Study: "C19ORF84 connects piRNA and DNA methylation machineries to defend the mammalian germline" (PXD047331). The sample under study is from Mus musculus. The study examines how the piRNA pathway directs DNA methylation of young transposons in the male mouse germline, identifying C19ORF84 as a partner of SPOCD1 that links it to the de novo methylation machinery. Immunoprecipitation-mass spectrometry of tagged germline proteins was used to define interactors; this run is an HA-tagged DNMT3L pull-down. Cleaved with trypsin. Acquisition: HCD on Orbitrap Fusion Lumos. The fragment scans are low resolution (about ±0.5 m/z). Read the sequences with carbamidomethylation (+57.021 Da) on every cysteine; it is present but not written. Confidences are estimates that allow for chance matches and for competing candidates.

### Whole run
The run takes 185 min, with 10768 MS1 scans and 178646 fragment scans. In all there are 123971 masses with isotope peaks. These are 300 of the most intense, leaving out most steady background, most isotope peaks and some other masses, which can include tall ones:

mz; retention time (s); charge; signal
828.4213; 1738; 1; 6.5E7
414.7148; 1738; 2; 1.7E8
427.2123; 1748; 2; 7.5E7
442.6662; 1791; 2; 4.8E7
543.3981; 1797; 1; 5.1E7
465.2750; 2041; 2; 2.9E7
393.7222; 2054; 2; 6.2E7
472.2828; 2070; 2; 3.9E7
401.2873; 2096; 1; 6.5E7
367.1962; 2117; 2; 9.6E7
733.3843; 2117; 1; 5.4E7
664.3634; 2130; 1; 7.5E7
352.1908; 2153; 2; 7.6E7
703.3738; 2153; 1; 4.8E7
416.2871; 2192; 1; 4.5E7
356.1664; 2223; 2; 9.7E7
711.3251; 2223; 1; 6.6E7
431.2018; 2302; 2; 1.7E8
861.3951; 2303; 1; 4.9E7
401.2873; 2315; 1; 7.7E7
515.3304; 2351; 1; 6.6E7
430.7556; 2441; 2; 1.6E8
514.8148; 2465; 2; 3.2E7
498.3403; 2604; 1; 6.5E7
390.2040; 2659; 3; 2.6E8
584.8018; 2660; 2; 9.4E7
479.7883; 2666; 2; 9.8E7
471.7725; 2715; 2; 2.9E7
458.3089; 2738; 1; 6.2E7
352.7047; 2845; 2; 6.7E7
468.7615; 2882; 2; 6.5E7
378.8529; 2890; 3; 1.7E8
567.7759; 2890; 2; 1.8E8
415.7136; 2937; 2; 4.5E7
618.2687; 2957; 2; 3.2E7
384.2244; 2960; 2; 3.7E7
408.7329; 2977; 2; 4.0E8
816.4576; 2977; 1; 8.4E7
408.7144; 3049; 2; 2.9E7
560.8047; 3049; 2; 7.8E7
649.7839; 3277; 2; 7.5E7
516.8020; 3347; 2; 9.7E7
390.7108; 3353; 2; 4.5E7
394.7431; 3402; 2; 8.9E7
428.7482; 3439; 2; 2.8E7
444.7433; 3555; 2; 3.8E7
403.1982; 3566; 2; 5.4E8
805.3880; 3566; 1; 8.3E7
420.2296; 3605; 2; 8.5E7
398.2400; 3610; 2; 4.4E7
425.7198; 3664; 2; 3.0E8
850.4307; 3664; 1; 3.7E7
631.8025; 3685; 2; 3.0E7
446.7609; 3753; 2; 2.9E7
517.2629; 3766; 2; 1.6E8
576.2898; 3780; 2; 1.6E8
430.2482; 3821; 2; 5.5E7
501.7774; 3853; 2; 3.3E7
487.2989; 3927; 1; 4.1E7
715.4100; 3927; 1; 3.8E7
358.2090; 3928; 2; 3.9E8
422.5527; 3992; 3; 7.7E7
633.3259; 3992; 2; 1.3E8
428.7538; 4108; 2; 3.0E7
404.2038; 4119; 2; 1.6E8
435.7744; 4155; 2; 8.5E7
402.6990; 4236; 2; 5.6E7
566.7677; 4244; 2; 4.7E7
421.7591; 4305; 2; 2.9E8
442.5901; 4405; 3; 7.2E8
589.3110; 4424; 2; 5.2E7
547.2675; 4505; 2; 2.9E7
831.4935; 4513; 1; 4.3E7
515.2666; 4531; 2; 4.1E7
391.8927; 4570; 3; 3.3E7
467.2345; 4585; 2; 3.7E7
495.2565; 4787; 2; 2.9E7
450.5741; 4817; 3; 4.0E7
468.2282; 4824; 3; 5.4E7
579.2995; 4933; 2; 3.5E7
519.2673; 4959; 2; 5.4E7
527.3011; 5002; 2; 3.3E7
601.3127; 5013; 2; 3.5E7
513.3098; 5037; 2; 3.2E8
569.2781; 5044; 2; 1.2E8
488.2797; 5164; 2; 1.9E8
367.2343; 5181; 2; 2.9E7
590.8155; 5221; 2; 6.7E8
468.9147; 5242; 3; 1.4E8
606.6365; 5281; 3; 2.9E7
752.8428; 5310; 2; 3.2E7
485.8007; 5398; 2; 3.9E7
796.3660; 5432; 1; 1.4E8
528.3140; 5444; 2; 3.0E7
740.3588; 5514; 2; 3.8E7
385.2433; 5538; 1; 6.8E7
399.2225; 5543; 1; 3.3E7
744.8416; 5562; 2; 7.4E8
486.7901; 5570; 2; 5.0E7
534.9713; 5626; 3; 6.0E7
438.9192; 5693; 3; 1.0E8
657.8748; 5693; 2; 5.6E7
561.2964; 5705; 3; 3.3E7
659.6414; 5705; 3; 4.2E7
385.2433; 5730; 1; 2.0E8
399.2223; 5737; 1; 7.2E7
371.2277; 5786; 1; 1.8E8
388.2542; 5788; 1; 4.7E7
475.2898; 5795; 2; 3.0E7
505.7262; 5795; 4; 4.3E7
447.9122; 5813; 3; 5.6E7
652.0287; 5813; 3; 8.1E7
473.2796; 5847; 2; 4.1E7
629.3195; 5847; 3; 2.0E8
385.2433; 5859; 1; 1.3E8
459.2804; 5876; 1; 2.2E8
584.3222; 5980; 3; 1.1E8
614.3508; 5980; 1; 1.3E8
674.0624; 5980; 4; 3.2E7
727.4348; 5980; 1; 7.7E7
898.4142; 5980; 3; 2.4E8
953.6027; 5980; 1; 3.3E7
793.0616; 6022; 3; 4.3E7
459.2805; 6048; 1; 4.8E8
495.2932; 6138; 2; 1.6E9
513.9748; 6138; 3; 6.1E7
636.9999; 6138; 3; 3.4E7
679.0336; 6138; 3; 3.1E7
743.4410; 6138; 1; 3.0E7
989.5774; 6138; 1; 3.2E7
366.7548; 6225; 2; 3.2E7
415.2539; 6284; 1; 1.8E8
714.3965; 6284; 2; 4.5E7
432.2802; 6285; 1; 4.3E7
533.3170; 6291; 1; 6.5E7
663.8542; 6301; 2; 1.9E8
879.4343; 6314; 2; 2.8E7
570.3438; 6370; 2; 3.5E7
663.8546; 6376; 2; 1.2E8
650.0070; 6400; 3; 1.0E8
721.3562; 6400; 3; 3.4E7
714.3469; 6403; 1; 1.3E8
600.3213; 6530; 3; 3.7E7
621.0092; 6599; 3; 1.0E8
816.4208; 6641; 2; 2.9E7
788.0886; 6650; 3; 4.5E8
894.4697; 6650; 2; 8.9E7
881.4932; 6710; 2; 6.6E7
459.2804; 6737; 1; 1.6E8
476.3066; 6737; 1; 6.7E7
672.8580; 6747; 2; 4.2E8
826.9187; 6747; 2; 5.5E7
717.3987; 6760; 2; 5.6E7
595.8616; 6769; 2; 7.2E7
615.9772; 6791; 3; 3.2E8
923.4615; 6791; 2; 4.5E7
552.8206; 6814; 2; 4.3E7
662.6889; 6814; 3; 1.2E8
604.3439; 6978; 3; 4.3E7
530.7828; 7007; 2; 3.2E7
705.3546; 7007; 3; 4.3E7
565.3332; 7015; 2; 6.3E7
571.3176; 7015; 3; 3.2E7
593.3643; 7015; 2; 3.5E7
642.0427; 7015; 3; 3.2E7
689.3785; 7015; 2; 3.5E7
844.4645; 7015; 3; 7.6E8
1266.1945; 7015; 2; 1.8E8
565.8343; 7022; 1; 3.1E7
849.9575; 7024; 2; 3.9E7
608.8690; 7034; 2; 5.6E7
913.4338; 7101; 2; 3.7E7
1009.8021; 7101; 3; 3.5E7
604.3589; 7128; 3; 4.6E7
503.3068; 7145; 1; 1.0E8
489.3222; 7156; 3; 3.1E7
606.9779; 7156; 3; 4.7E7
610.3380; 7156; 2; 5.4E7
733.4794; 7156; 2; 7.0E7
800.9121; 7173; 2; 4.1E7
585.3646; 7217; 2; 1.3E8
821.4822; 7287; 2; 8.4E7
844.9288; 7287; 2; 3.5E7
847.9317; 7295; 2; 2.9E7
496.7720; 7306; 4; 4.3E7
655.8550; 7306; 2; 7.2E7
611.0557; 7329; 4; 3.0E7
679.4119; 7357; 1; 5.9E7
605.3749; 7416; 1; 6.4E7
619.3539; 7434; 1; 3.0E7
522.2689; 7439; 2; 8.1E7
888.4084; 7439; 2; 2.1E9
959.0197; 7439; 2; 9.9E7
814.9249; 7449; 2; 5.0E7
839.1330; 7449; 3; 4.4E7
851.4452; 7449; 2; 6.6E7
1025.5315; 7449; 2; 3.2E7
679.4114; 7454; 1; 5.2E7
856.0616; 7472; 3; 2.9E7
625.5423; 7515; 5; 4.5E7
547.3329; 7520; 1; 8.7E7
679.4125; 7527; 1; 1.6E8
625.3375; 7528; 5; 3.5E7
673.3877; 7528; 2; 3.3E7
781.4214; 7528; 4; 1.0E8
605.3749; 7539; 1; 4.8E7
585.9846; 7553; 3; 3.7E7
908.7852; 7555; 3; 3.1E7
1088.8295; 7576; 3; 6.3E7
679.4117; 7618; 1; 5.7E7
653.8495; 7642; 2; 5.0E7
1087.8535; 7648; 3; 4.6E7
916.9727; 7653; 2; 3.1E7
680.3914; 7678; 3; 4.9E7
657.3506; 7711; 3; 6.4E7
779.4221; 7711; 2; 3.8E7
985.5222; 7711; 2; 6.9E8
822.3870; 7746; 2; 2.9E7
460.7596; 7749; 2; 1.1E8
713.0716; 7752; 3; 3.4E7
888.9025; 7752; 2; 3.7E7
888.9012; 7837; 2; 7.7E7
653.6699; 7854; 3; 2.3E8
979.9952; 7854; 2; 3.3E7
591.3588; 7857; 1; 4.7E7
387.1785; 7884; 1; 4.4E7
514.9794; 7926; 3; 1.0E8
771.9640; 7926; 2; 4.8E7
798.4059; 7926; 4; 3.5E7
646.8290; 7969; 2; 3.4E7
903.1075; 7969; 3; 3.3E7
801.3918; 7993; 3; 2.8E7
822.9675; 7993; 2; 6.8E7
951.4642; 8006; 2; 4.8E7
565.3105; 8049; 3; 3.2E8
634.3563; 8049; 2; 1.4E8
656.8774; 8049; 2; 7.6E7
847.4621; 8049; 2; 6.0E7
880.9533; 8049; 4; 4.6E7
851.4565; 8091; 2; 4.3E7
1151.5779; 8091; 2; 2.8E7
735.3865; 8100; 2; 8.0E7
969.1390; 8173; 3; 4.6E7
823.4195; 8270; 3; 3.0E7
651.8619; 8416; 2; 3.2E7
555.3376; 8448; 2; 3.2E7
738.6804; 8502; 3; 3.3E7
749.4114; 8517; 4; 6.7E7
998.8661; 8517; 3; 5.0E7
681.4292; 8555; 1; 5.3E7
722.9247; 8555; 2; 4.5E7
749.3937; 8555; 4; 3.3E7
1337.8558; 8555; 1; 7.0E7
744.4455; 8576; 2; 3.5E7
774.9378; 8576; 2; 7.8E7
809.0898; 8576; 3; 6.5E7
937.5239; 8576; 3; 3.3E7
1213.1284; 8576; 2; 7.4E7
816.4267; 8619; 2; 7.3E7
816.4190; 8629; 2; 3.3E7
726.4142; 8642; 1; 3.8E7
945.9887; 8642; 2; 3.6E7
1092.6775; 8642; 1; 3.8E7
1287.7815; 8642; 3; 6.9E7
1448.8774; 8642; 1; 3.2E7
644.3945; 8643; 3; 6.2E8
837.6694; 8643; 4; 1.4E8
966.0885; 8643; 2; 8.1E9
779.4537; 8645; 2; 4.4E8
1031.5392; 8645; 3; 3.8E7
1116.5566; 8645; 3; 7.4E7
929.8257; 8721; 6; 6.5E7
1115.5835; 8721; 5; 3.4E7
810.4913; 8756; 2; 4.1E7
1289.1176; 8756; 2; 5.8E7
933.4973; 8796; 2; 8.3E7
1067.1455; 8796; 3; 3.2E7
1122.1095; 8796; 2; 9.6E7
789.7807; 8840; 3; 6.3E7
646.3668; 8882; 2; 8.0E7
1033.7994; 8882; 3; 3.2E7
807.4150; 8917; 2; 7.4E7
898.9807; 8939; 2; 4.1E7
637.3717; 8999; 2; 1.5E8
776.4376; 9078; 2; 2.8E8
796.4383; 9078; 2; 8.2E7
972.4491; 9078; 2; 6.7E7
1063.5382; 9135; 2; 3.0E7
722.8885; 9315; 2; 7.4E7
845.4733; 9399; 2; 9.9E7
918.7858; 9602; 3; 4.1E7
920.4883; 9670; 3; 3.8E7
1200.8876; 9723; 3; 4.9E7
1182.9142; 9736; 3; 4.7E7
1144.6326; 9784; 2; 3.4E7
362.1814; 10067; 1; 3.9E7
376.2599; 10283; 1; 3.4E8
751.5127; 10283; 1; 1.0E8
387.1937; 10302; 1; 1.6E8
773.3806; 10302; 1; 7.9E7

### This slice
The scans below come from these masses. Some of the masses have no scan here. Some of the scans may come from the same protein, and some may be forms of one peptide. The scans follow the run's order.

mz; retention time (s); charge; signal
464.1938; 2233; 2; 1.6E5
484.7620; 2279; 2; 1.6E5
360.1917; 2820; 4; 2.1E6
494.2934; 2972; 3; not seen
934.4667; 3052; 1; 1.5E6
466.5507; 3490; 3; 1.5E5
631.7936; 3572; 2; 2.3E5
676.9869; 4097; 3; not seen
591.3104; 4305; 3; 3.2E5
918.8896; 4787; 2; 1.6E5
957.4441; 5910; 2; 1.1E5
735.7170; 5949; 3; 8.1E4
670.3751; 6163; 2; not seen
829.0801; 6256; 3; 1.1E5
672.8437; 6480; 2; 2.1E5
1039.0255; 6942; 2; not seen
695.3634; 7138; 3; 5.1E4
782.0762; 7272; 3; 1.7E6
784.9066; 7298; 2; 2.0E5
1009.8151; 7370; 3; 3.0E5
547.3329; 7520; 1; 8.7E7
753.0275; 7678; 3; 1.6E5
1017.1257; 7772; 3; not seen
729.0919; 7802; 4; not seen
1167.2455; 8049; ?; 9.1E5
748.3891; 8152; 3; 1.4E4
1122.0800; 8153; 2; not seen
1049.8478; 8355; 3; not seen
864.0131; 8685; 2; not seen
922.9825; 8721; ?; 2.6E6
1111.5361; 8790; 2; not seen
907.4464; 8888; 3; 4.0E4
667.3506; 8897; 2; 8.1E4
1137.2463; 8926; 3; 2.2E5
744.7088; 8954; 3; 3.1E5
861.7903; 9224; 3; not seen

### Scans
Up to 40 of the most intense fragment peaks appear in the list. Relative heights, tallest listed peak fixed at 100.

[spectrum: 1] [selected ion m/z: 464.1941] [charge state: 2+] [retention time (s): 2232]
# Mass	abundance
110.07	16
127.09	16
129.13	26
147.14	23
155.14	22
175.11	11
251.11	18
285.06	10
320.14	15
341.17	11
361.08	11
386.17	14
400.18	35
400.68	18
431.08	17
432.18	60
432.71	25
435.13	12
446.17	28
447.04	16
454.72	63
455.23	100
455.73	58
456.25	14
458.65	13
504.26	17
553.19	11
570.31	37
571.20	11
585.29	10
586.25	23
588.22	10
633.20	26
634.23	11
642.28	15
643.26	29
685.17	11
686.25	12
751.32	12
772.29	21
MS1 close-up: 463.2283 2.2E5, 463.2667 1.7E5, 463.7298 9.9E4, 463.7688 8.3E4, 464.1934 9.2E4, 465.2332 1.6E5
Peak annotations: y_1 +K 147.14, y_4 +EVE 504.26, y_5 +E 633.20, b_4 553.19, y_1-H2O 129.13, prec-H2O++ 455.23
Plausible peptides:
1) M[+15.9949]M[+15.9949]EEVEK [99%]
Protein: DnaJ homolog subfamily C member 2 (Dnajc2, P54103)

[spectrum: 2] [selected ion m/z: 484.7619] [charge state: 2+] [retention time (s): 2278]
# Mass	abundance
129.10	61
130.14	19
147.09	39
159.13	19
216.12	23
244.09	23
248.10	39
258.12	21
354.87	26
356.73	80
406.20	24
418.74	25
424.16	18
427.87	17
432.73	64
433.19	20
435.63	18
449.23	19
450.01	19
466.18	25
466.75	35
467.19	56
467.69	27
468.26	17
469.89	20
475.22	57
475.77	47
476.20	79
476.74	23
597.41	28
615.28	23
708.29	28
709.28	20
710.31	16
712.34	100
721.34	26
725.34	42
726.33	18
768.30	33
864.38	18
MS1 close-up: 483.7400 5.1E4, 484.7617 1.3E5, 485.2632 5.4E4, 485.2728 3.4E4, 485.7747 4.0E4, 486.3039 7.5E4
Peak annotations: y_1 +K 147.09, y_2 +T 248.10, y_5 +HLV 597.41, y_6 +Q 725.34, y_7++ +E 427.87, b_2 +NE 244.09, b_6 721.34, y_1-H2O 129.10, a_2 216.12, prec-H2O++ 476.20, y_6 isotope 726.33
Plausible peptides:
1) NEQHLVTK [99%]
Protein: Eukaryotic translation initiation factor 2D (Eif2d, Q61211)

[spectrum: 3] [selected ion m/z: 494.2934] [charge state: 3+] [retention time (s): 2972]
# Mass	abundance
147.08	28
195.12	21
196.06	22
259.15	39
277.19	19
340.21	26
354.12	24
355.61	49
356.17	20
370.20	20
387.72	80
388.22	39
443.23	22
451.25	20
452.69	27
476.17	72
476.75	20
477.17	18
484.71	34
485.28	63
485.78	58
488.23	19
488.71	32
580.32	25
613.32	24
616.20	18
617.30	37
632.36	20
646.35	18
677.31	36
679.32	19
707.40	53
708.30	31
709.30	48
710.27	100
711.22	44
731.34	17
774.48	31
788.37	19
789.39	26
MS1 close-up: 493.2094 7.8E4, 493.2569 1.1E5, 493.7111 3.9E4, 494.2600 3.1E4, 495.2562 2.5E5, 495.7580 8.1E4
Peak annotations: y_1 +K 147.08, y_6 580.32, y_7 +P 677.31, y_8 +P 774.48, y_8++ 387.72, y_10++ +PV 485.78, b_6 707.40, b_6++ 354.12, b_8++ +PP 451.25, b_12++ 632.36, prec-H2O+++ 488.23, b_6 isotope 708.30
Plausible peptides:
1) RPEKPVPPPPPAAK [85%]
2) something else [15%]
Protein: CD2-associated protein (Cd2ap, Q9JLQ0)

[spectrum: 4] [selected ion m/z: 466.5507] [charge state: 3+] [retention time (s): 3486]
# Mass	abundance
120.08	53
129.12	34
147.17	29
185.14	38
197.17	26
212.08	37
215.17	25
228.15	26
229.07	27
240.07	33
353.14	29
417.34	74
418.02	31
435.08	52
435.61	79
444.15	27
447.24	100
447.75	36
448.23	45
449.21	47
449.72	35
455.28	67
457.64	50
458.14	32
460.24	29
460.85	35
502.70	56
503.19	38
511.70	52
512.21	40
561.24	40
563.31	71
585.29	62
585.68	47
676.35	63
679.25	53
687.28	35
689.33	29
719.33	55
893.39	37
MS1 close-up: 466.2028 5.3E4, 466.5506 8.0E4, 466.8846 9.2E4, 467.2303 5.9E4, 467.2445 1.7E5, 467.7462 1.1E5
Peak annotations: y_1 +K 147.17, y_3 +CK 435.08, y_5 +DE 679.25, y_7 +TL 893.39, y_7++ 447.24, y_8++ +E 511.70, y_9++ +F 585.29, b_2 +NN 229.07, b_6 719.33, prec-H2O+++ 460.85, imm F 120.08
Plausible peptides:
1) NNFETLDECKK [99%]
Protein: Tissue factor pathway inhibitor (Tfpi, O54819)

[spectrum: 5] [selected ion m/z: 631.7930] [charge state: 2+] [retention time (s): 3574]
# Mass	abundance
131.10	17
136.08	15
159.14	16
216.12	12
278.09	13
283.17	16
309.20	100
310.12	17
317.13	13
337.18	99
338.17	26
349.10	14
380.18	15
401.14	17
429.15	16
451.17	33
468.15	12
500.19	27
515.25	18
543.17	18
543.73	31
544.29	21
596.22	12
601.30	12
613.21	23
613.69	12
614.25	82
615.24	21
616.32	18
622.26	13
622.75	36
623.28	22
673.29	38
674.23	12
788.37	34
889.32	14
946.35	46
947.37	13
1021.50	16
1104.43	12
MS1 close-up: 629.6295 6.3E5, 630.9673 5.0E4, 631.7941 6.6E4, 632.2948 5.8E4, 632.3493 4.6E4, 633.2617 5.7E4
Peak annotations: y_6 673.29, y_6++ 337.18, y_7 +D 788.37, y_8 +T 889.32, y_9 +G 946.35, y_11 +GT 1104.43, b_2 +SA 159.14, b_3 +G 216.12, b_4 +T 317.13, a_2 131.10, prec-H2O++ 622.75, y_6 isotope 674.23, y_9 isotope 947.37
Plausible peptides:
1) SAGTGTDGPCALR [99%]
Protein: Muellerian-inhibiting factor (Amh, P27106)

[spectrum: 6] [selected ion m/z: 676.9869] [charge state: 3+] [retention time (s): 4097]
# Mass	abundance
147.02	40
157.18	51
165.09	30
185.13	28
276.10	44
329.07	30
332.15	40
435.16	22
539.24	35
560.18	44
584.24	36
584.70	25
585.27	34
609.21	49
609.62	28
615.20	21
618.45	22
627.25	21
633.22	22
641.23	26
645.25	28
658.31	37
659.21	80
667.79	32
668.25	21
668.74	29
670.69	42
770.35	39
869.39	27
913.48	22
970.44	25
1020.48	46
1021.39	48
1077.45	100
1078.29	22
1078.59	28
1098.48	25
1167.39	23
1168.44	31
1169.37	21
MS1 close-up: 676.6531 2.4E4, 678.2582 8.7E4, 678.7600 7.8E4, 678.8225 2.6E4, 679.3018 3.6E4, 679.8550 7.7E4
Peak annotations: y_1 +K 147.02, y_8 869.39, y_8++ 435.16, y_9 +T 970.44, y_11 +GA 1098.48, b_4 560.18, b_5++ +P 329.07, b_6 +L 770.35, b_11++ 609.21, prec-H2O+++ 670.69
Plausible peptides:
1) HYVCPLCGATGDQAHTLK as its M+1 isotope [80%]
2) something else [20%]
Protein: Nanos homolog 2 (Nanos2, P60322), if the peptide is right

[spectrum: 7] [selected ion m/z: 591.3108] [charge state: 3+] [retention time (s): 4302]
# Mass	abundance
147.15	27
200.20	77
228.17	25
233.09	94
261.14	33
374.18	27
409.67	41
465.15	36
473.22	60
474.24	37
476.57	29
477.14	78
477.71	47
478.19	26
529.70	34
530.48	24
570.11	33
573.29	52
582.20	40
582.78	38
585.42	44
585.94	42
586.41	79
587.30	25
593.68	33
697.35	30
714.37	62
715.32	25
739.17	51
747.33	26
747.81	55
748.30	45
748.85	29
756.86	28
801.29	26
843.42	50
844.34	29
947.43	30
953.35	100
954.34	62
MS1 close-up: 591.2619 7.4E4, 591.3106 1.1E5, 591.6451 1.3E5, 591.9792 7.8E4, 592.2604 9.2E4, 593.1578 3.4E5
Peak annotations: y_1 +K 147.15, y_3 +QV 374.18, y_4 +V 473.22, y_5 +I 586.41, y_6 +Q 714.37, y_7 +E 843.42, y_12++ 756.86, b_2 +FL 261.14, b_6 801.29, b_7++ +Q 465.15, b_8++ +E 529.70, b_9++ +Q 593.68, y_12-H2O++ 747.33, a_2 233.09, y_2-H2O or y_4-H2O++ 228.17, prec-H2O+++ 585.42, y_5 isotope 587.30, y_6 isotope 715.32, y_7 isotope 844.34
Plausible peptides:
1) FLQHM[+15.9949]QQEQIVQVK [99%]
Protein: Eukaryotic translation initiation factor 2D (Eif2d, Q61211)

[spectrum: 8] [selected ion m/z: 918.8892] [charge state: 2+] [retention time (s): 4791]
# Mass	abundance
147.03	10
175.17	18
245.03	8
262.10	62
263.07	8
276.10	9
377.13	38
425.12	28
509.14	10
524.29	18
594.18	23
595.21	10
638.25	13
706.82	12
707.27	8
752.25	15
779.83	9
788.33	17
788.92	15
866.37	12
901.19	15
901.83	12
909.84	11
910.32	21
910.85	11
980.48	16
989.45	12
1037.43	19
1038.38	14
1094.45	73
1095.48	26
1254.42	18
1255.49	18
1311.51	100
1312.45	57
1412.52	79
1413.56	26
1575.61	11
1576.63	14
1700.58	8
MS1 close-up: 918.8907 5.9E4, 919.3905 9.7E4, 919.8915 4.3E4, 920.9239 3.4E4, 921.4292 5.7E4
Peak annotations: y_1 +R 175.17, y_2 +T 276.10, y_3 +T 377.13, y_4 +F 524.29, y_5 +N 638.25, y_6 +N 752.25, y_7 +N 866.37, y_8 +N 980.48, y_9 +G 1037.43, y_10 +G 1094.45, y_11 +C 1254.42, y_12 +G 1311.51, y_13 +T 1412.52, y_13++ 706.82, y_14 +Y 1575.61, y_14++ 788.33, b_2 +FN 262.10, b_3 +Y 425.12, b_2-NH3 245.03, b_4-NH3 509.14, prec-H2O++ 909.84, prec-NH3++ 910.85, y_9 isotope 1038.38, y_10 isotope 1095.48, y_11 isotope 1255.49, y_12 isotope 1312.45, y_13 isotope 1413.56
Plausible peptides:
1) FNYTGCGGNNNNFTTR [99%]
Protein: Tissue factor pathway inhibitor (Tfpi, O54819)

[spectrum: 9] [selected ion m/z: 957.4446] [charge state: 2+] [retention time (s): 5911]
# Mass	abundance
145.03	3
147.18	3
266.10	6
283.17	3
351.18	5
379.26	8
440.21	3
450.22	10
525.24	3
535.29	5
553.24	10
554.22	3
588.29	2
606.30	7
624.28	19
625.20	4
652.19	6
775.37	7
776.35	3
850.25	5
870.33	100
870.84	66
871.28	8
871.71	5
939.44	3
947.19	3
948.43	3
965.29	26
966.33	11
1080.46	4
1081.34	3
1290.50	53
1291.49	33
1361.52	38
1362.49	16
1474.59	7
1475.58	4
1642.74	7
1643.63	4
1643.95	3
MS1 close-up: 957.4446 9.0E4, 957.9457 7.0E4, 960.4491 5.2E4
Peak annotations: y_1 +K 147.18, y_5 652.19, y_8 +PTD 965.29, y_9 +D 1080.46, y_11 +PL 1290.50, y_12 +A 1361.52, y_13 +I 1474.59, y_15 +PA 1642.74, y_16++ +P 870.33, b_5 440.21, b_6 +I 553.24, b_7 +A 624.28, y_7-H2O 850.25, y_10-H2O++ 588.29, b_4-H2O 351.18, b_6-H2O 535.29, b_7-H2O 606.30, a_6 525.24, b_6 isotope 554.22, b_7 isotope 625.20, y_8 isotope 966.33, y_9 isotope 1081.34, y_11 isotope 1291.49, y_12 isotope 1362.49, y_13 isotope 1475.58, y_15 isotope 1643.63
Plausible peptides:
1) SSPPAIAPLDPTDSCEEK [99%]
Protein: Eukaryotic translation initiation factor 2D (Eif2d, Q61211)

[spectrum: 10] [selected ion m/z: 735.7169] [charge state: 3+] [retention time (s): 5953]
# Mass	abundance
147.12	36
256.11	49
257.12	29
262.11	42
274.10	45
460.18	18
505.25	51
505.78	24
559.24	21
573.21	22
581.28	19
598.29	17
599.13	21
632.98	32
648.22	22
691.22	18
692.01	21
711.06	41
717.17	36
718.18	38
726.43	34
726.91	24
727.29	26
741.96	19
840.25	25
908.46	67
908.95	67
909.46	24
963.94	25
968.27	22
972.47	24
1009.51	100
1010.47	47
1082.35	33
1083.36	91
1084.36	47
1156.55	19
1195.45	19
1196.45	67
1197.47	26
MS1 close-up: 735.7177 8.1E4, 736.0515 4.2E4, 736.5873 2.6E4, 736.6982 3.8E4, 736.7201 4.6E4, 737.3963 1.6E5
Peak annotations: y_1 +K 147.12, y_5 598.29, y_9 1009.51, y_9++ 505.25, y_10 +F 1156.55, y_16++ 908.46, y_17++ +Q 972.47, b_2 +NM[+15.9949] 262.11, b_10 1196.45, b_10++ 599.13, y_5-NH3 581.28, y_17-NH3++ or y_17-H2O++ 963.94, y_9 isotope 1010.47, b_10 isotope 1197.47
Plausible peptides:
1) NM[+15.9949]QPAYQVTFPGQEPILKK [90%]
Protein: Eukaryotic translation initiation factor 2D (Eif2d, Q61211)

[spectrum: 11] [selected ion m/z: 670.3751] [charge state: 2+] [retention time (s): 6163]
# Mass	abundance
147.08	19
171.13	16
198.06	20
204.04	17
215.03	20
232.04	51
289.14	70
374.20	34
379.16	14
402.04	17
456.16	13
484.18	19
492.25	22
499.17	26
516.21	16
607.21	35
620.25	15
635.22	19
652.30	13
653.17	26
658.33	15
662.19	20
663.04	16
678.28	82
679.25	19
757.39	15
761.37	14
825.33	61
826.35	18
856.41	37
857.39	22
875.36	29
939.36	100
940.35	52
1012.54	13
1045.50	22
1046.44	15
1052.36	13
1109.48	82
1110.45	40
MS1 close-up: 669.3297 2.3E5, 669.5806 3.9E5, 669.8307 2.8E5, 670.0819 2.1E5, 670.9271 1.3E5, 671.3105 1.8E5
Peak annotations: y_5 658.33, y_6 +V 757.39, y_6++ 379.16, y_7 +V 856.41, y_9 +GV 1012.54, b_5 484.18, b_9 939.36, b_10 +I 1052.36, a_2 171.13, a_5 456.16, y_7 isotope 857.39, b_9 isotope 940.35
Plausible peptides:
1) TPEGVVVCPILR [98%]
Protein: Nanos homolog 2 (Nanos2, P60322)

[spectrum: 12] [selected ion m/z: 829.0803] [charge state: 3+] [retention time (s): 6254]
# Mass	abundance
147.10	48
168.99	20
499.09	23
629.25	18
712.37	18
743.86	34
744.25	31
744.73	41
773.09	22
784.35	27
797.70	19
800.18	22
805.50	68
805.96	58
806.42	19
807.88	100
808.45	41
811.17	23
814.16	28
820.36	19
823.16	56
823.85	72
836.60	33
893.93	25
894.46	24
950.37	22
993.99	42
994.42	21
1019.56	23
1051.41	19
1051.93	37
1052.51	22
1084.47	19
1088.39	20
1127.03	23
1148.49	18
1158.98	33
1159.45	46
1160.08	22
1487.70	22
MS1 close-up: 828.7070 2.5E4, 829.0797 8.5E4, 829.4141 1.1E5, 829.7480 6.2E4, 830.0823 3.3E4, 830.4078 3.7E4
Peak annotations: y_5 629.25, y_6 +D 744.25, y_8 +QM[+15.9949] 1019.56, y_9 +E 1148.49, y_12++ +PLQ 743.86, y_13++ +K 807.88, y_14++ +G 836.60, y_15++ +D 893.93, y_16++ +L 950.37, y_17++ +S 993.99, y_18++ +D 1051.93, y_20++ +SQ 1159.45, y_20+++ 773.09, y_21+++ +P 805.50, b_2 +AP 168.99, b_5 +SQD 499.09, b_8 +SLD 814.16, b_15++ 797.70, prec-H2O+++ 823.16
Plausible peptides:
1) APSQDSLDGKPLQEQM[+15.9949]DDLLLR [99%]
Protein: Eukaryotic translation initiation factor 2D (Eif2d, Q61211)

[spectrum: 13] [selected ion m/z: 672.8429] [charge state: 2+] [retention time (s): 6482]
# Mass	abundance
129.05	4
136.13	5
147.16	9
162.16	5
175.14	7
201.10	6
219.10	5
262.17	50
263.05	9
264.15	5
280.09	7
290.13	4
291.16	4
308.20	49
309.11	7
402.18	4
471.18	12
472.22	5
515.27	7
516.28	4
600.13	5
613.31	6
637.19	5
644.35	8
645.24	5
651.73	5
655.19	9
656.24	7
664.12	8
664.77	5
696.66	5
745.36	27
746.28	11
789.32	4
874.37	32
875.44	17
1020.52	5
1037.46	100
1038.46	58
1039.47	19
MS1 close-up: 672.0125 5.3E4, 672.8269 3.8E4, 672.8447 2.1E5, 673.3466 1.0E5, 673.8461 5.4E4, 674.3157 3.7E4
Peak annotations: -
Plausible peptides: unknown

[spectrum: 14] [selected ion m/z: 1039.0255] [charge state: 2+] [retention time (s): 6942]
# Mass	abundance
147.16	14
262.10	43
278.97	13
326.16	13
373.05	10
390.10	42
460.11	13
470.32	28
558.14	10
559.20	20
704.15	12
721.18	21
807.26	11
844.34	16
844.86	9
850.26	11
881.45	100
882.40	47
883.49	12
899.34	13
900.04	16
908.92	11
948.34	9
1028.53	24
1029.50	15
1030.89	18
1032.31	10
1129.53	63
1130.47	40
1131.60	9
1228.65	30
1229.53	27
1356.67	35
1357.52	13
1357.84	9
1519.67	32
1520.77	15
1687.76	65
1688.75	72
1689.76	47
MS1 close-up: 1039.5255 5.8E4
Against scan 10, the neutral mass is about 128.09 Da lighter. The peaks in common include that scan's b_2 and y_1. Moved by the same mass, divided by the ion's charge: that scan's y_5 to 470.32 (y_4 here), y_9 to 881.45 (y_8 here), y_10 to 1028.53 (y_9 here), y_16++ to 844.34 (y_15++ here), y_17++ to 908.92 (y_16++ here).
Peak annotations: y_1 +K 147.16, y_4 +PIL 470.32, y_8 881.45, y_9 +F 1028.53, y_10 +T 1129.53, y_11 +V 1228.65, y_12 +Q 1356.67, y_13 +Y 1519.67, y_15 +PA 1687.76, y_15++ 844.34, y_16++ +Q 908.92, b_2 +NM[+15.9949] 262.10, b_3 +Q 390.10, b_5 +PA 558.14, b_6 +Y 721.18, b_8 +QV 948.34, b_3-NH3 373.05, b_6-NH3 704.15, b_9-NH3 1032.31, y_8 isotope 882.40, y_9 isotope 1029.50, y_10 isotope 1130.47, y_11 isotope 1229.53, y_12 isotope 1357.52, y_13 isotope 1520.77, y_15 isotope 1688.75
Plausible peptides:
1) NM[+15.9949]QPAYQVTFPGQEPILK [99%]
Protein: Eukaryotic translation initiation factor 2D (Eif2d, Q61211)

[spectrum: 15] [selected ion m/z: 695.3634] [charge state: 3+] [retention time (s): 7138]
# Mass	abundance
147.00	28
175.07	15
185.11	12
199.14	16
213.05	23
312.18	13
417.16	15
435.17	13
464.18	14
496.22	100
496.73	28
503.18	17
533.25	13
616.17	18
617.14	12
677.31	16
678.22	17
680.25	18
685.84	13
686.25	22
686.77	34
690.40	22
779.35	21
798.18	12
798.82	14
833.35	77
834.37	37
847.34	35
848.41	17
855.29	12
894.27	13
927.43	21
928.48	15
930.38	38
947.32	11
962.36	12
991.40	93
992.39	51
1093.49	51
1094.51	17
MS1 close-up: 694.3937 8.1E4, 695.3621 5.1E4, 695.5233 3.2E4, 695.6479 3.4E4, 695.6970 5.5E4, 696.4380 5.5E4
Peak annotations: y_1 +K 147.00, y_6 680.25, y_7 +V 779.35, y_8 +D 894.27, y_9 +P 991.40, y_9++ 496.22, b_2 +VL 213.05, b_8 833.35, b_8++ 417.16, b_9 +P 930.38, b_10 +Y 1093.49, y_17-H2O++ 927.43, a_2 185.11, a_4 435.17, a_7 690.40, b_8 isotope 834.37, y_9 isotope 992.39, b_10 isotope 1094.51
Plausible peptides:
1) VLLHLAADPYPDVSDLAM[+15.9949]K [90%]
Protein: Regulatory-associated protein of mTOR (Rptor, Q8K4Q0)

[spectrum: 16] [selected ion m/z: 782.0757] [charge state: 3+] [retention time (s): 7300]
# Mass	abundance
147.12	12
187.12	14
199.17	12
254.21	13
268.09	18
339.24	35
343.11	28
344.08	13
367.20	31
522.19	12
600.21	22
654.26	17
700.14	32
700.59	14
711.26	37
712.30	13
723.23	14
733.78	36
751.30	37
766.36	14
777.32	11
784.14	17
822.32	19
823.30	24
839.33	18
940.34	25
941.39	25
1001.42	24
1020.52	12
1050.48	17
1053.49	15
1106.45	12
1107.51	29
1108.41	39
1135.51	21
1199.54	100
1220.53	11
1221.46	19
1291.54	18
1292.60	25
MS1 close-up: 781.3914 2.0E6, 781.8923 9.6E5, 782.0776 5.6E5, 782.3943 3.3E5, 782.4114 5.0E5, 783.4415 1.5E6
Peak annotations: y_1 +K 147.12, y_5++ 254.21, y_6 +F 654.26, y_7 +G 711.26, y_8 +Q 839.33, y_9 +T 940.34, y_10 +I 1053.49, b_2 +VV 199.17, b_7 766.36, b_8 +G 823.30, b_13 1291.54, y_8-NH3 822.32, y_12-H2O 1221.46, b_5-H2O 522.19, y_7 isotope 712.30
Plausible peptides:
1) VVGFHLLGPNAGEITQGFAAAM[+15.9949]K [90%]
Protein: Thioredoxin reductase 3 (Txnrd3, Q99MD6)

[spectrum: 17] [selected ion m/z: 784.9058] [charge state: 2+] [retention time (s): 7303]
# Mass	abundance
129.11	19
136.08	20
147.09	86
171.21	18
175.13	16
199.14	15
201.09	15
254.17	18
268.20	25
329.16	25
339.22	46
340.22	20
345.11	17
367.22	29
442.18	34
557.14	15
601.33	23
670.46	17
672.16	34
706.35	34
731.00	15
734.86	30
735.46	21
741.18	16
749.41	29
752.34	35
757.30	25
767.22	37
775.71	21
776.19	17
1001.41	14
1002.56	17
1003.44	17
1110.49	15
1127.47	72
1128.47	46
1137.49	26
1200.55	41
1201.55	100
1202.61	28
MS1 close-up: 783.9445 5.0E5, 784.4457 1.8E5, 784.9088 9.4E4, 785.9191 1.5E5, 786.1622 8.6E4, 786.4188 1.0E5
Peak annotations: y_1 +K 147.09, y_11 1127.47, b_3 +APC 329.16, b_4 +L 442.18, b_7 +PDL 767.22, y_1-H2O 129.11, y_2-NH3 201.09, y_6-NH3 557.14, y_11-NH3 1110.49, b_7-H2O or y_14++ 749.41, prec-H2O++ 775.71, y_11 isotope 1128.47
Plausible peptides:
1) APCLPDLDIGEVAAK [90%]
Protein: Membrane-associated phosphatidylinositol transfer protein 2 (Pitpnm2, Q6ZPQ6)

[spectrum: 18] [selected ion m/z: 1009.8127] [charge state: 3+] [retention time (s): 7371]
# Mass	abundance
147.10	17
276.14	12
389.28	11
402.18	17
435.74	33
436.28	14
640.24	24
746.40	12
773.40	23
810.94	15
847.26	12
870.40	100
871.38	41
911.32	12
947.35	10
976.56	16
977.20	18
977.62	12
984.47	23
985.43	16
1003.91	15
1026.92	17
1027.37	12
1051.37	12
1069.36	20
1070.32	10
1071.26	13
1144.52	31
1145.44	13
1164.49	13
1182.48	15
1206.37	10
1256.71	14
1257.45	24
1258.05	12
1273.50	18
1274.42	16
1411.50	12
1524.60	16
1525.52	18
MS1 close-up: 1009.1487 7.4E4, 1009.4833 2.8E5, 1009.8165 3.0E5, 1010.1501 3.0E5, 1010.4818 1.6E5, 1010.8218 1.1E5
Peak annotations: y_2 +TR 276.14, y_3 +I 389.28, y_7 773.40, y_8 +P 870.40, y_8++ 435.74, y_9 +N 984.47, y_10 +C 1144.52, y_11 +E 1273.50, b_9 1069.36, b_10 +L 1182.48, b_12 +ND 1411.50, b_13 +I 1524.60, y_18-H2O++ 1026.92, b_9-H2O 1051.37, b_10-H2O 1164.49, y_8 isotope 871.38, y_9 isotope 985.43, b_9 isotope 1070.32, y_10 isotope 1145.44, y_11 isotope 1274.42, b_13 isotope 1525.52
Plausible peptides:
1) EEM[+15.9949]QDAHVILNDITQECNPPSSLITR as its M+1 isotope [90%]
Protein: Integrin-linked kinase-associated serine/threonine phosphatase 2C (Ilkap, Q8R0F6)

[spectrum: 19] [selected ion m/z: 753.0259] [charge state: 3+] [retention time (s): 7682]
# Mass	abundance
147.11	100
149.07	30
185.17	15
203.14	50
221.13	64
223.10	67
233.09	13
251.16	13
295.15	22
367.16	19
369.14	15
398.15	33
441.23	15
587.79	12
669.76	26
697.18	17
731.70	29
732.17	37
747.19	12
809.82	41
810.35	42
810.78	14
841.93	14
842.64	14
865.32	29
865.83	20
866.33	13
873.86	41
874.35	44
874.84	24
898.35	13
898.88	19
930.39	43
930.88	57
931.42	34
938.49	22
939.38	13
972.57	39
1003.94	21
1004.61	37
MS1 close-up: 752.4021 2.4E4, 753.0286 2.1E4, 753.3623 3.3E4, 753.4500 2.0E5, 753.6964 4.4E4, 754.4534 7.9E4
Peak annotations: y_5 697.18, y_6 +L 810.35, y_7 +Q 938.49, y_9++ +HV 587.79, y_13++ 809.82, y_14++ +Q 874.35, y_15++ +L 930.88, y_16++ +M[+15.9949] 1003.94, y_16+++ 669.76, b_2 +SY 251.16, b_3 +M[+15.9949] 398.15, b_2-H2O 233.09, a_2 223.10, prec-H2O+++ 747.19, y_7 isotope 939.38
Plausible peptides:
1) SYM[+15.9949]LQDSLEHVQLFDLM[+15.9949]R [90%]
Protein: Dual specificity protein kinase CLK3 (Clk3, O35492)

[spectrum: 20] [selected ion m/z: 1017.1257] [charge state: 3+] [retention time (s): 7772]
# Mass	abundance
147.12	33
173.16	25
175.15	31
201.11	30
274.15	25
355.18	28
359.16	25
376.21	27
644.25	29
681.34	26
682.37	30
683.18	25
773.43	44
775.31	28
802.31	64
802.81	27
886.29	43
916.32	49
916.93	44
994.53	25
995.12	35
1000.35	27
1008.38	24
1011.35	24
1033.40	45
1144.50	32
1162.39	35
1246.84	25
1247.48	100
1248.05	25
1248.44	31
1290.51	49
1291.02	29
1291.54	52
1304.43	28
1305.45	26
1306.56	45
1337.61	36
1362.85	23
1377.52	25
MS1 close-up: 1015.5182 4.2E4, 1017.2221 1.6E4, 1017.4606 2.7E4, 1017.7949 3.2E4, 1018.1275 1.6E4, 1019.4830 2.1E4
Peak annotations: y_1 +R 175.15, y_2 +V 274.15, y_5 +EQL 644.25, y_6 +E 773.43, y_7 +L 886.29, y_8 +M[+15.9949] 1033.40, y_9 +E 1162.39, y_10 +Q 1290.51, y_11 +S 1377.52, y_13++ +PE 802.31, y_15++ +DN 916.93, b_2 +SI 201.11, b_7 775.31, a_2 173.16, a_12 1304.43, prec-H2O+++ 1011.35
Plausible peptides:
1) SILCGEDEIAEDNPESQEM[+15.9949]LEEQLVR [99%]
Protein: Exportin-5 (Xpo5, Q924C1)

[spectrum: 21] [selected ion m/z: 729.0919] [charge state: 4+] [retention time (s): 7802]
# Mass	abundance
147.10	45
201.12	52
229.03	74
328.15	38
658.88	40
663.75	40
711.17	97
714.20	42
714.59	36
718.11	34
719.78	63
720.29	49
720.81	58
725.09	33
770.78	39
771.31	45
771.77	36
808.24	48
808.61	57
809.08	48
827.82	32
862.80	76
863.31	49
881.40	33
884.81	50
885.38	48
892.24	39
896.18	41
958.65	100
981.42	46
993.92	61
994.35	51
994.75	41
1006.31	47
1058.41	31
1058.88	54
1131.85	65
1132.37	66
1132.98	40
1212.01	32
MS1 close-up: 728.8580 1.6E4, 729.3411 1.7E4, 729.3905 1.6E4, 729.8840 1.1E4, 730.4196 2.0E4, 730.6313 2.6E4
Peak annotations: y_1 +K 147.10, y_12++ 714.20, y_13++ +L 771.31, y_14++ +L 827.82, y_15++ +D 884.81, y_16++ +F 958.65, y_17++ +A 993.92, y_18++ +E 1058.88, y_19++ +F 1132.37, y_20++ +C 1212.01, y_20+++ 808.61, y_21+++ +Y 862.80, b_2 +LD 229.03, b_3 +V 328.15, a_2 201.12
Plausible peptides:
1) LDVYCFEAFDLLTSHHM[+15.9949]LTAQEEK [99%]
Protein: Cell division cycle protein 16 homolog (Cdc16, Q8R349)

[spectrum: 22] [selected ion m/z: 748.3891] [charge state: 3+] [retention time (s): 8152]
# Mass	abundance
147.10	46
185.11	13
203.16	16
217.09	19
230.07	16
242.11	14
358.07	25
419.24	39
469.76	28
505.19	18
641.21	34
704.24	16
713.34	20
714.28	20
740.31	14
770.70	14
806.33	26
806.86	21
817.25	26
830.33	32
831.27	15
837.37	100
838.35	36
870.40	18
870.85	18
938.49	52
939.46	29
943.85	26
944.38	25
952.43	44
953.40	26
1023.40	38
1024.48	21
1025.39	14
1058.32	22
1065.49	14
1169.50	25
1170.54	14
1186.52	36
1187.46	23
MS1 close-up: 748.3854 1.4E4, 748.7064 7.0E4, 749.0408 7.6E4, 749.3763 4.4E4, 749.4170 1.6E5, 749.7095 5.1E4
Peak annotations: y_6 713.34, y_8 +PQ 938.49, y_8++ 469.76, y_11 +SGS 1169.50, b_8 830.33, y_10-NH3 1065.49, b_8 isotope 831.27, y_8 isotope 939.46, y_11 isotope 1170.54
Plausible peptides:
1) M[+15.9949]AGILDVNPFSGSPQSPQLIR [90%]
Protein: Nucleoporin NDC1 (Ndc1, Q8VCB1)

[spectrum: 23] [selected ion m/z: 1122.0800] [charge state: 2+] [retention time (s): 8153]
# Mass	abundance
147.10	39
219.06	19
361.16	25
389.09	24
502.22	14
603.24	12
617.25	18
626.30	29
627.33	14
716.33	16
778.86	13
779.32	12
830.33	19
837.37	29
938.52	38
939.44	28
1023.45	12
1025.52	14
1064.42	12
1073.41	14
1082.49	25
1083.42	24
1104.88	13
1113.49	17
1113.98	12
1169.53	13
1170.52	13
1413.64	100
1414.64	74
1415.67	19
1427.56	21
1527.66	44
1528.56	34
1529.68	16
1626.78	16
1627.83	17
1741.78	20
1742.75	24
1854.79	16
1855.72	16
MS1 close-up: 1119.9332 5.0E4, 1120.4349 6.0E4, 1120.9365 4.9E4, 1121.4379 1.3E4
The same neutral mass as scan 22, in a different charge state and at about the same time. Shared peaks include that scan's b_8, y_8 and y_11.
Peak annotations: y_5 626.30, y_8 +PQS 938.52, y_9 +S 1025.52, y_10 +G 1082.49, y_11 +S 1169.53, y_13 +PF 1413.64, y_14 +N 1527.66, y_15 +V 1626.78, y_16 +D 1741.78, y_17 +L 1854.79, b_2 +M[+15.9949]A 219.06, b_4 +GI 389.09, b_5 +L 502.22, b_6 +D 617.25, b_7 +V 716.33, b_8 +N 830.33, y_10-H2O 1064.42, a_4 361.16, prec-NH3++ 1113.98, y_5 isotope 627.33, y_8 isotope 939.44, y_13 isotope 1414.64, y_14 isotope 1528.56, y_15 isotope 1627.83, y_16 isotope 1742.75, y_17 isotope 1855.72
Plausible peptides:
1) M[+15.9949]AGILDVNPFSGSPQSPQLIR [99%]
Protein: Nucleoporin NDC1 (Ndc1, Q8VCB1)

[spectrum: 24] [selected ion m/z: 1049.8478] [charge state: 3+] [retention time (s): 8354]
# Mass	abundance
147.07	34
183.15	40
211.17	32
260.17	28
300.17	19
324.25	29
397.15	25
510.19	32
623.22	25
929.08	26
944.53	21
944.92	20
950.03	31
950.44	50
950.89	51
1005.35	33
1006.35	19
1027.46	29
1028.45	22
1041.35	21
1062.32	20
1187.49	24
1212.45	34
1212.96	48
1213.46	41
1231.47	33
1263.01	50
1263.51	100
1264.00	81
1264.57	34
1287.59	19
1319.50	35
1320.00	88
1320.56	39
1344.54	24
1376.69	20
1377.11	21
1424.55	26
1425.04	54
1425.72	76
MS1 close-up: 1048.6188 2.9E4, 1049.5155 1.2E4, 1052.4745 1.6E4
Peak annotations: y_1 +K 147.07, y_2 +I 260.17, y_9 1027.46, y_10 +C 1187.49, y_17++ 1005.35, y_18++ +L 1062.32, y_21++ +STL 1212.96, y_22++ +T 1263.51, y_23++ +L 1320.00, y_25++ +PL 1425.04, y_25+++ 950.44, b_3 +ADL 300.17, b_4 +P 397.15, b_5 +L 510.19, b_6 +L 623.22, y_9 isotope 1028.45
Plausible peptides:
1) ADLPLLTSTLLGSHM[+15.9949]FSCCPEGQQLDIK [90%]
Protein: Eukaryotic translation initiation factor 2D (Eif2d, Q61211)

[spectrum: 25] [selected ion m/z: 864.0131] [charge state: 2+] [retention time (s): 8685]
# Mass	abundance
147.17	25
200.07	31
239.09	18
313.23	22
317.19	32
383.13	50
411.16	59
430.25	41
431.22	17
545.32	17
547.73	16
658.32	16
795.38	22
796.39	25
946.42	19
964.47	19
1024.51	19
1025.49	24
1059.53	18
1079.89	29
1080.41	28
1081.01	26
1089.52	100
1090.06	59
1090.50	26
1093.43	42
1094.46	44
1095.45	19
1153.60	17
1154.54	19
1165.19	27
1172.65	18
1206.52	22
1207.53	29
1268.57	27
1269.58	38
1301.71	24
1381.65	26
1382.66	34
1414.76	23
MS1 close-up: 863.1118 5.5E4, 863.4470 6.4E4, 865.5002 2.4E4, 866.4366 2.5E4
Peak annotations: y_1 +K 147.17, y_8 946.42, y_9 +L 1059.53, y_10 +L 1172.65, y_11 +E 1301.71, y_12 +I 1414.76, b_2 +AQ 200.07, b_3 +I 313.23, b_10 1153.60, b_11 +D 1268.57
Plausible peptides:
1) AQIIELLCIVDALKK [99%]
Protein: CD2-associated protein (Cd2ap, Q9JLQ0)

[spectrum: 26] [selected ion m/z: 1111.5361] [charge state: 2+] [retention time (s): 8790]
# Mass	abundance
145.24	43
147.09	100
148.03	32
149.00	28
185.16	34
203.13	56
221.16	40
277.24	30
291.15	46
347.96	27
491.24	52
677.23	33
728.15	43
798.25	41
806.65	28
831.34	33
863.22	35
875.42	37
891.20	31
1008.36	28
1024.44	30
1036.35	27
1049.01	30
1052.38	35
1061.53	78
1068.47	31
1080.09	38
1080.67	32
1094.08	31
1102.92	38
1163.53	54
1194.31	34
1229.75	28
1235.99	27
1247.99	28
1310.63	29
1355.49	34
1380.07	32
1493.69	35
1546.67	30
Peak annotations: y_1 +K 147.09, y_5 491.24, y_9 875.42, y_11 +SV 1061.53, b_2 +YL 277.24, b_7 798.25
Plausible peptides:
1) YLDGM[+15.9949]DSDFTSVTGLLTGSVK [90%]
Protein: BET1-like protein (Bet1l, O35153)

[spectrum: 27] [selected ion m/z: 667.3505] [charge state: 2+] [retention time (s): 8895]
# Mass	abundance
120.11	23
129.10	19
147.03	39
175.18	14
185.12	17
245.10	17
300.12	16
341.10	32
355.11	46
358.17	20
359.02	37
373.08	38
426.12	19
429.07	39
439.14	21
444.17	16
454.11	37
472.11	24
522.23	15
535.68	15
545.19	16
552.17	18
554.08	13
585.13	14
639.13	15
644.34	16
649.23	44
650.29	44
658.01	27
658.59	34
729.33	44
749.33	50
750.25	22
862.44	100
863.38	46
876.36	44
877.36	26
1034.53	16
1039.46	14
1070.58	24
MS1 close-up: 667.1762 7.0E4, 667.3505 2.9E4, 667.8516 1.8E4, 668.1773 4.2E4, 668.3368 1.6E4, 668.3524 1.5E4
Peak annotations: -
Plausible peptides: unassigned

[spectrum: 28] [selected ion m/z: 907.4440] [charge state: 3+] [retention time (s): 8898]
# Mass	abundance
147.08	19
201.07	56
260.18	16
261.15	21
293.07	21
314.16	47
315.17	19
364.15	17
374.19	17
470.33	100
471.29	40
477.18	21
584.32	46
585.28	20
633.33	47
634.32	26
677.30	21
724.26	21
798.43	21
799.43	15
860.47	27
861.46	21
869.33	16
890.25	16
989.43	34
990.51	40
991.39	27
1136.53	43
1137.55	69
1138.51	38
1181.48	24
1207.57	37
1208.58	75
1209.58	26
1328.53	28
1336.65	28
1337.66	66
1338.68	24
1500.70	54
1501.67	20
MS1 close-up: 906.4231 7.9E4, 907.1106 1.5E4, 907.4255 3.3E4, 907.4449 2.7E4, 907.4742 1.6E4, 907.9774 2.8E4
Peak annotations: y_7 798.43, y_5++ or b_5++ 293.07, y_5 or b_5 584.32, b_8 or y_8 869.33
Plausible peptides:
1) WGPQDLATFGVCSTDSQATLPALQR as its M+1 isotope [60%]
2) MEILM[+15.9949]TVSKFASICTMGANASALEK as its M+1 isotope [5%]
3) something else [35%]
Protein: Muellerian-inhibiting factor (Amh, P27106), if the peptide is right

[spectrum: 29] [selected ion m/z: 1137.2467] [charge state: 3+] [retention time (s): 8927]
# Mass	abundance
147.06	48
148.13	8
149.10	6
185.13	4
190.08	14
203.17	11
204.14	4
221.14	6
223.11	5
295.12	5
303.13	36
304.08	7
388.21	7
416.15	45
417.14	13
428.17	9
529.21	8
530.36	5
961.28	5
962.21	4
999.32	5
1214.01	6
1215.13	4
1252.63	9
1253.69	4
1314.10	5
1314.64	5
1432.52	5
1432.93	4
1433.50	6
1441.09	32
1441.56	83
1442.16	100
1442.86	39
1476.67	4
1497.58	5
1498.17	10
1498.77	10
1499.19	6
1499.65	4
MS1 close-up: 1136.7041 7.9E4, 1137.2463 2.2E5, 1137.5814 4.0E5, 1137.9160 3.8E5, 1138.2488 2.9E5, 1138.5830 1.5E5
Peak annotations: y_4 428.17, y_14 1476.67, y_24++ 1214.01, y_29++ 1441.56, y_29+++ 961.28, y_30++ +L 1498.17, b_1 +[+42.0106]-M[+15.9949] 190.08, b_2 +L 303.13, b_3 +L 416.15, b_4 +L 529.21, a_3 388.21, b_3 isotope 417.14
Plausible peptides:
1) [+42.0106]-M[+15.9949]LLLPSAAEGQGTAITHALTSASSVCQVEPVGR [90%]
Protein: DnaJ homolog subfamily C member 2 (Dnajc2, P54103)

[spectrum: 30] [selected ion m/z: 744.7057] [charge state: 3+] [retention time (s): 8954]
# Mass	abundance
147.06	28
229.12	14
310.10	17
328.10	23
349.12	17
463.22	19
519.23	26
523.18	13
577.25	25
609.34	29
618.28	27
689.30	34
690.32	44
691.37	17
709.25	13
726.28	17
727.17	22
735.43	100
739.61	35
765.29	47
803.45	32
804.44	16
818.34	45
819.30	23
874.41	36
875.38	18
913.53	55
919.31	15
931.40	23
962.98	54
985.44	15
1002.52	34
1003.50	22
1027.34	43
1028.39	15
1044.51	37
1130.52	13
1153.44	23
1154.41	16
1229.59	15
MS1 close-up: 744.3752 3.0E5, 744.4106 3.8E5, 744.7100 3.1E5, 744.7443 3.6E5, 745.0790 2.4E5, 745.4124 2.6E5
Peak annotations: y_4 519.23, y_5 +V 618.28, y_5++ 310.10, y_6 +A 689.30, y_7 +E 818.34, y_8 +L 931.40, b_9 919.31, b_11 +YA 1153.44, b_11++ 577.25, b_18++ 985.44, b_6-NH3 523.18, b_7-H2O 609.34, y_7 isotope 819.30, b_11 isotope 1154.41
Plausible peptides:
1) VVGGLNSYEYAFLEAVQESR as its M+1 isotope [90%]
Protein: Muellerian-inhibiting factor (Amh, P27106)

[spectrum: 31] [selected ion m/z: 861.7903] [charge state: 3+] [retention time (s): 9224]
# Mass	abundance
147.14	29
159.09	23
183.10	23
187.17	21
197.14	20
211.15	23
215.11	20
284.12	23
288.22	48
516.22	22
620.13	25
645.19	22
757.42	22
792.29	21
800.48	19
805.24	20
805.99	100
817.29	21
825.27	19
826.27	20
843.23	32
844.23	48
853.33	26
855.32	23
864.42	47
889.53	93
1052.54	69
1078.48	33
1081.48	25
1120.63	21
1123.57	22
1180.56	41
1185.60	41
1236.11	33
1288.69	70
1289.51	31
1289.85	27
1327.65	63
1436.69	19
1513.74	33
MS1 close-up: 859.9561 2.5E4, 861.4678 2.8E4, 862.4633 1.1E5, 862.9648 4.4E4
Peak annotations: y_1 +K 147.14, y_5 620.13, y_7 +PF 864.42, y_9 +TL 1078.48, y_11 +PI 1288.69, y_11++ 645.19, y_19++ 1120.63, y_20++ +E 1185.60, y_21++ +T 1236.11, b_2 +IT 215.11, b_2-H2O 197.14, a_2 187.17, imm W 159.09, y_11 isotope 1289.51
Plausible peptides:
1) ITECGLEIEHIPITLPFISSWK [90%]
Protein: Protein C3orf33 homolog (Q8BN57)

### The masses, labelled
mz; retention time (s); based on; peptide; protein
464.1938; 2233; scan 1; M[+15.9949]M[+15.9949]EEVEK; Dnajc2
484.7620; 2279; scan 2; NEQHLVTK; Eif2d
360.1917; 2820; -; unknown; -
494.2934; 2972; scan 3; RPEKPVPPPPPAAK; Cd2ap
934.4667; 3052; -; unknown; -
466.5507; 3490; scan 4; NNFETLDECKK; Tfpi
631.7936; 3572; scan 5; SAGTGTDGPCALR; Amh
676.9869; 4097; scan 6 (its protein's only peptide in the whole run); HYVCPLCGATGDQAHTLK as its M+1 isotope (uncertain); Nanos2, if the peptide is right (rests on one peptide)
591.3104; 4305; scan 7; FLQHM[+15.9949]QQEQIVQVK; Eif2d
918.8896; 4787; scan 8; FNYTGCGGNNNNFTTR; Tfpi
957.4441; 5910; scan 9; SSPPAIAPLDPTDSCEEK; Eif2d
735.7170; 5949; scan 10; NM[+15.9949]QPAYQVTFPGQEPILKK; Eif2d
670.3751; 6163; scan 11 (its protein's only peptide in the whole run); TPEGVVVCPILR; Nanos2 (rests on one peptide)
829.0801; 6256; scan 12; APSQDSLDGKPLQEQM[+15.9949]DDLLLR; Eif2d
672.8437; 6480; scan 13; unknown; -
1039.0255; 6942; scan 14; NM[+15.9949]QPAYQVTFPGQEPILK; Eif2d
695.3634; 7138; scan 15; VLLHLAADPYPDVSDLAM[+15.9949]K; Rptor
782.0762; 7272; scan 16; VVGFHLLGPNAGEITQGFAAAM[+15.9949]K; Txnrd3
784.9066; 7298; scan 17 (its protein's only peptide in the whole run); APCLPDLDIGEVAAK; Pitpnm2 (rests on one peptide)
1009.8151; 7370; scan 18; EEM[+15.9949]QDAHVILNDITQECNPPSSLITR as its M+1 isotope; Ilkap
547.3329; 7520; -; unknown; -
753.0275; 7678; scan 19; SYM[+15.9949]LQDSLEHVQLFDLM[+15.9949]R; Clk3
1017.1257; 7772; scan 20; SILCGEDEIAEDNPESQEM[+15.9949]LEEQLVR; Xpo5
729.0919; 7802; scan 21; LDVYCFEAFDLLTSHHM[+15.9949]LTAQEEK; Cdc16
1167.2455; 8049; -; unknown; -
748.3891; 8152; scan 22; M[+15.9949]AGILDVNPFSGSPQSPQLIR; Ndc1
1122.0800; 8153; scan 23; M[+15.9949]AGILDVNPFSGSPQSPQLIR; Ndc1
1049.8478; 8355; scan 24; ADLPLLTSTLLGSHM[+15.9949]FSCCPEGQQLDIK; Eif2d
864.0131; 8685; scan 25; AQIIELLCIVDALKK; Cd2ap
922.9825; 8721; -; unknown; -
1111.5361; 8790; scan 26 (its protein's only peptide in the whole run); YLDGM[+15.9949]DSDFTSVTGLLTGSVK; Bet1l (rests on one peptide)
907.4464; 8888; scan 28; WGPQDLATFGVCSTDSQATLPALQR as its M+1 isotope (uncertain); Amh, if the peptide is right
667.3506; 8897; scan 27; unknown; -
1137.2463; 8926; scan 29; [+42.0106]-M[+15.9949]LLLPSAAEGQGTAITHALTSASSVCQVEPVGR; Dnajc2
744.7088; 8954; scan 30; VVGGLNSYEYAFLEAVQESR as its M+1 isotope; Amh
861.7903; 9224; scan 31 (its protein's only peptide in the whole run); ITECGLEIEHIPITLPFISSWK; Protein C3orf33 homolog (Q8BN57) (rests on one peptide)

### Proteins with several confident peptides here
- Scans 1 and 29: 2 peptides of DnaJ homolog subfamily C member 2 (Dnajc2, P54103). These scans cover residues 1-33 and 376-382 of its 621 residues.
- Scans 2, 7, 9, 10, 12, 14 and 24: 7 peptides of Eukaryotic translation initiation factor 2D (Eif2d, Q61211). These scans cover residues 183-200, 236-257, 270-297, 307-320, 434-441 and 454-472 of its 570 residues.
- Scans 3 and 25: 2 peptides of CD2-associated protein (Cd2ap, Q9JLQ0). These scans cover residues 412-425 and 586-600 of its 637 residues.
- Scans 4 and 8: 2 peptides of Tissue factor pathway inhibitor (Tfpi, O54819). These scans cover residues 159-169 and 253-268 of its 306 residues.
- Scans 5 and 30: 2 peptides of Muellerian-inhibiting factor (Amh, P27106). These scans cover residues 70-89 and 447-459 of its 554 residues. Scan 28 may belong here too.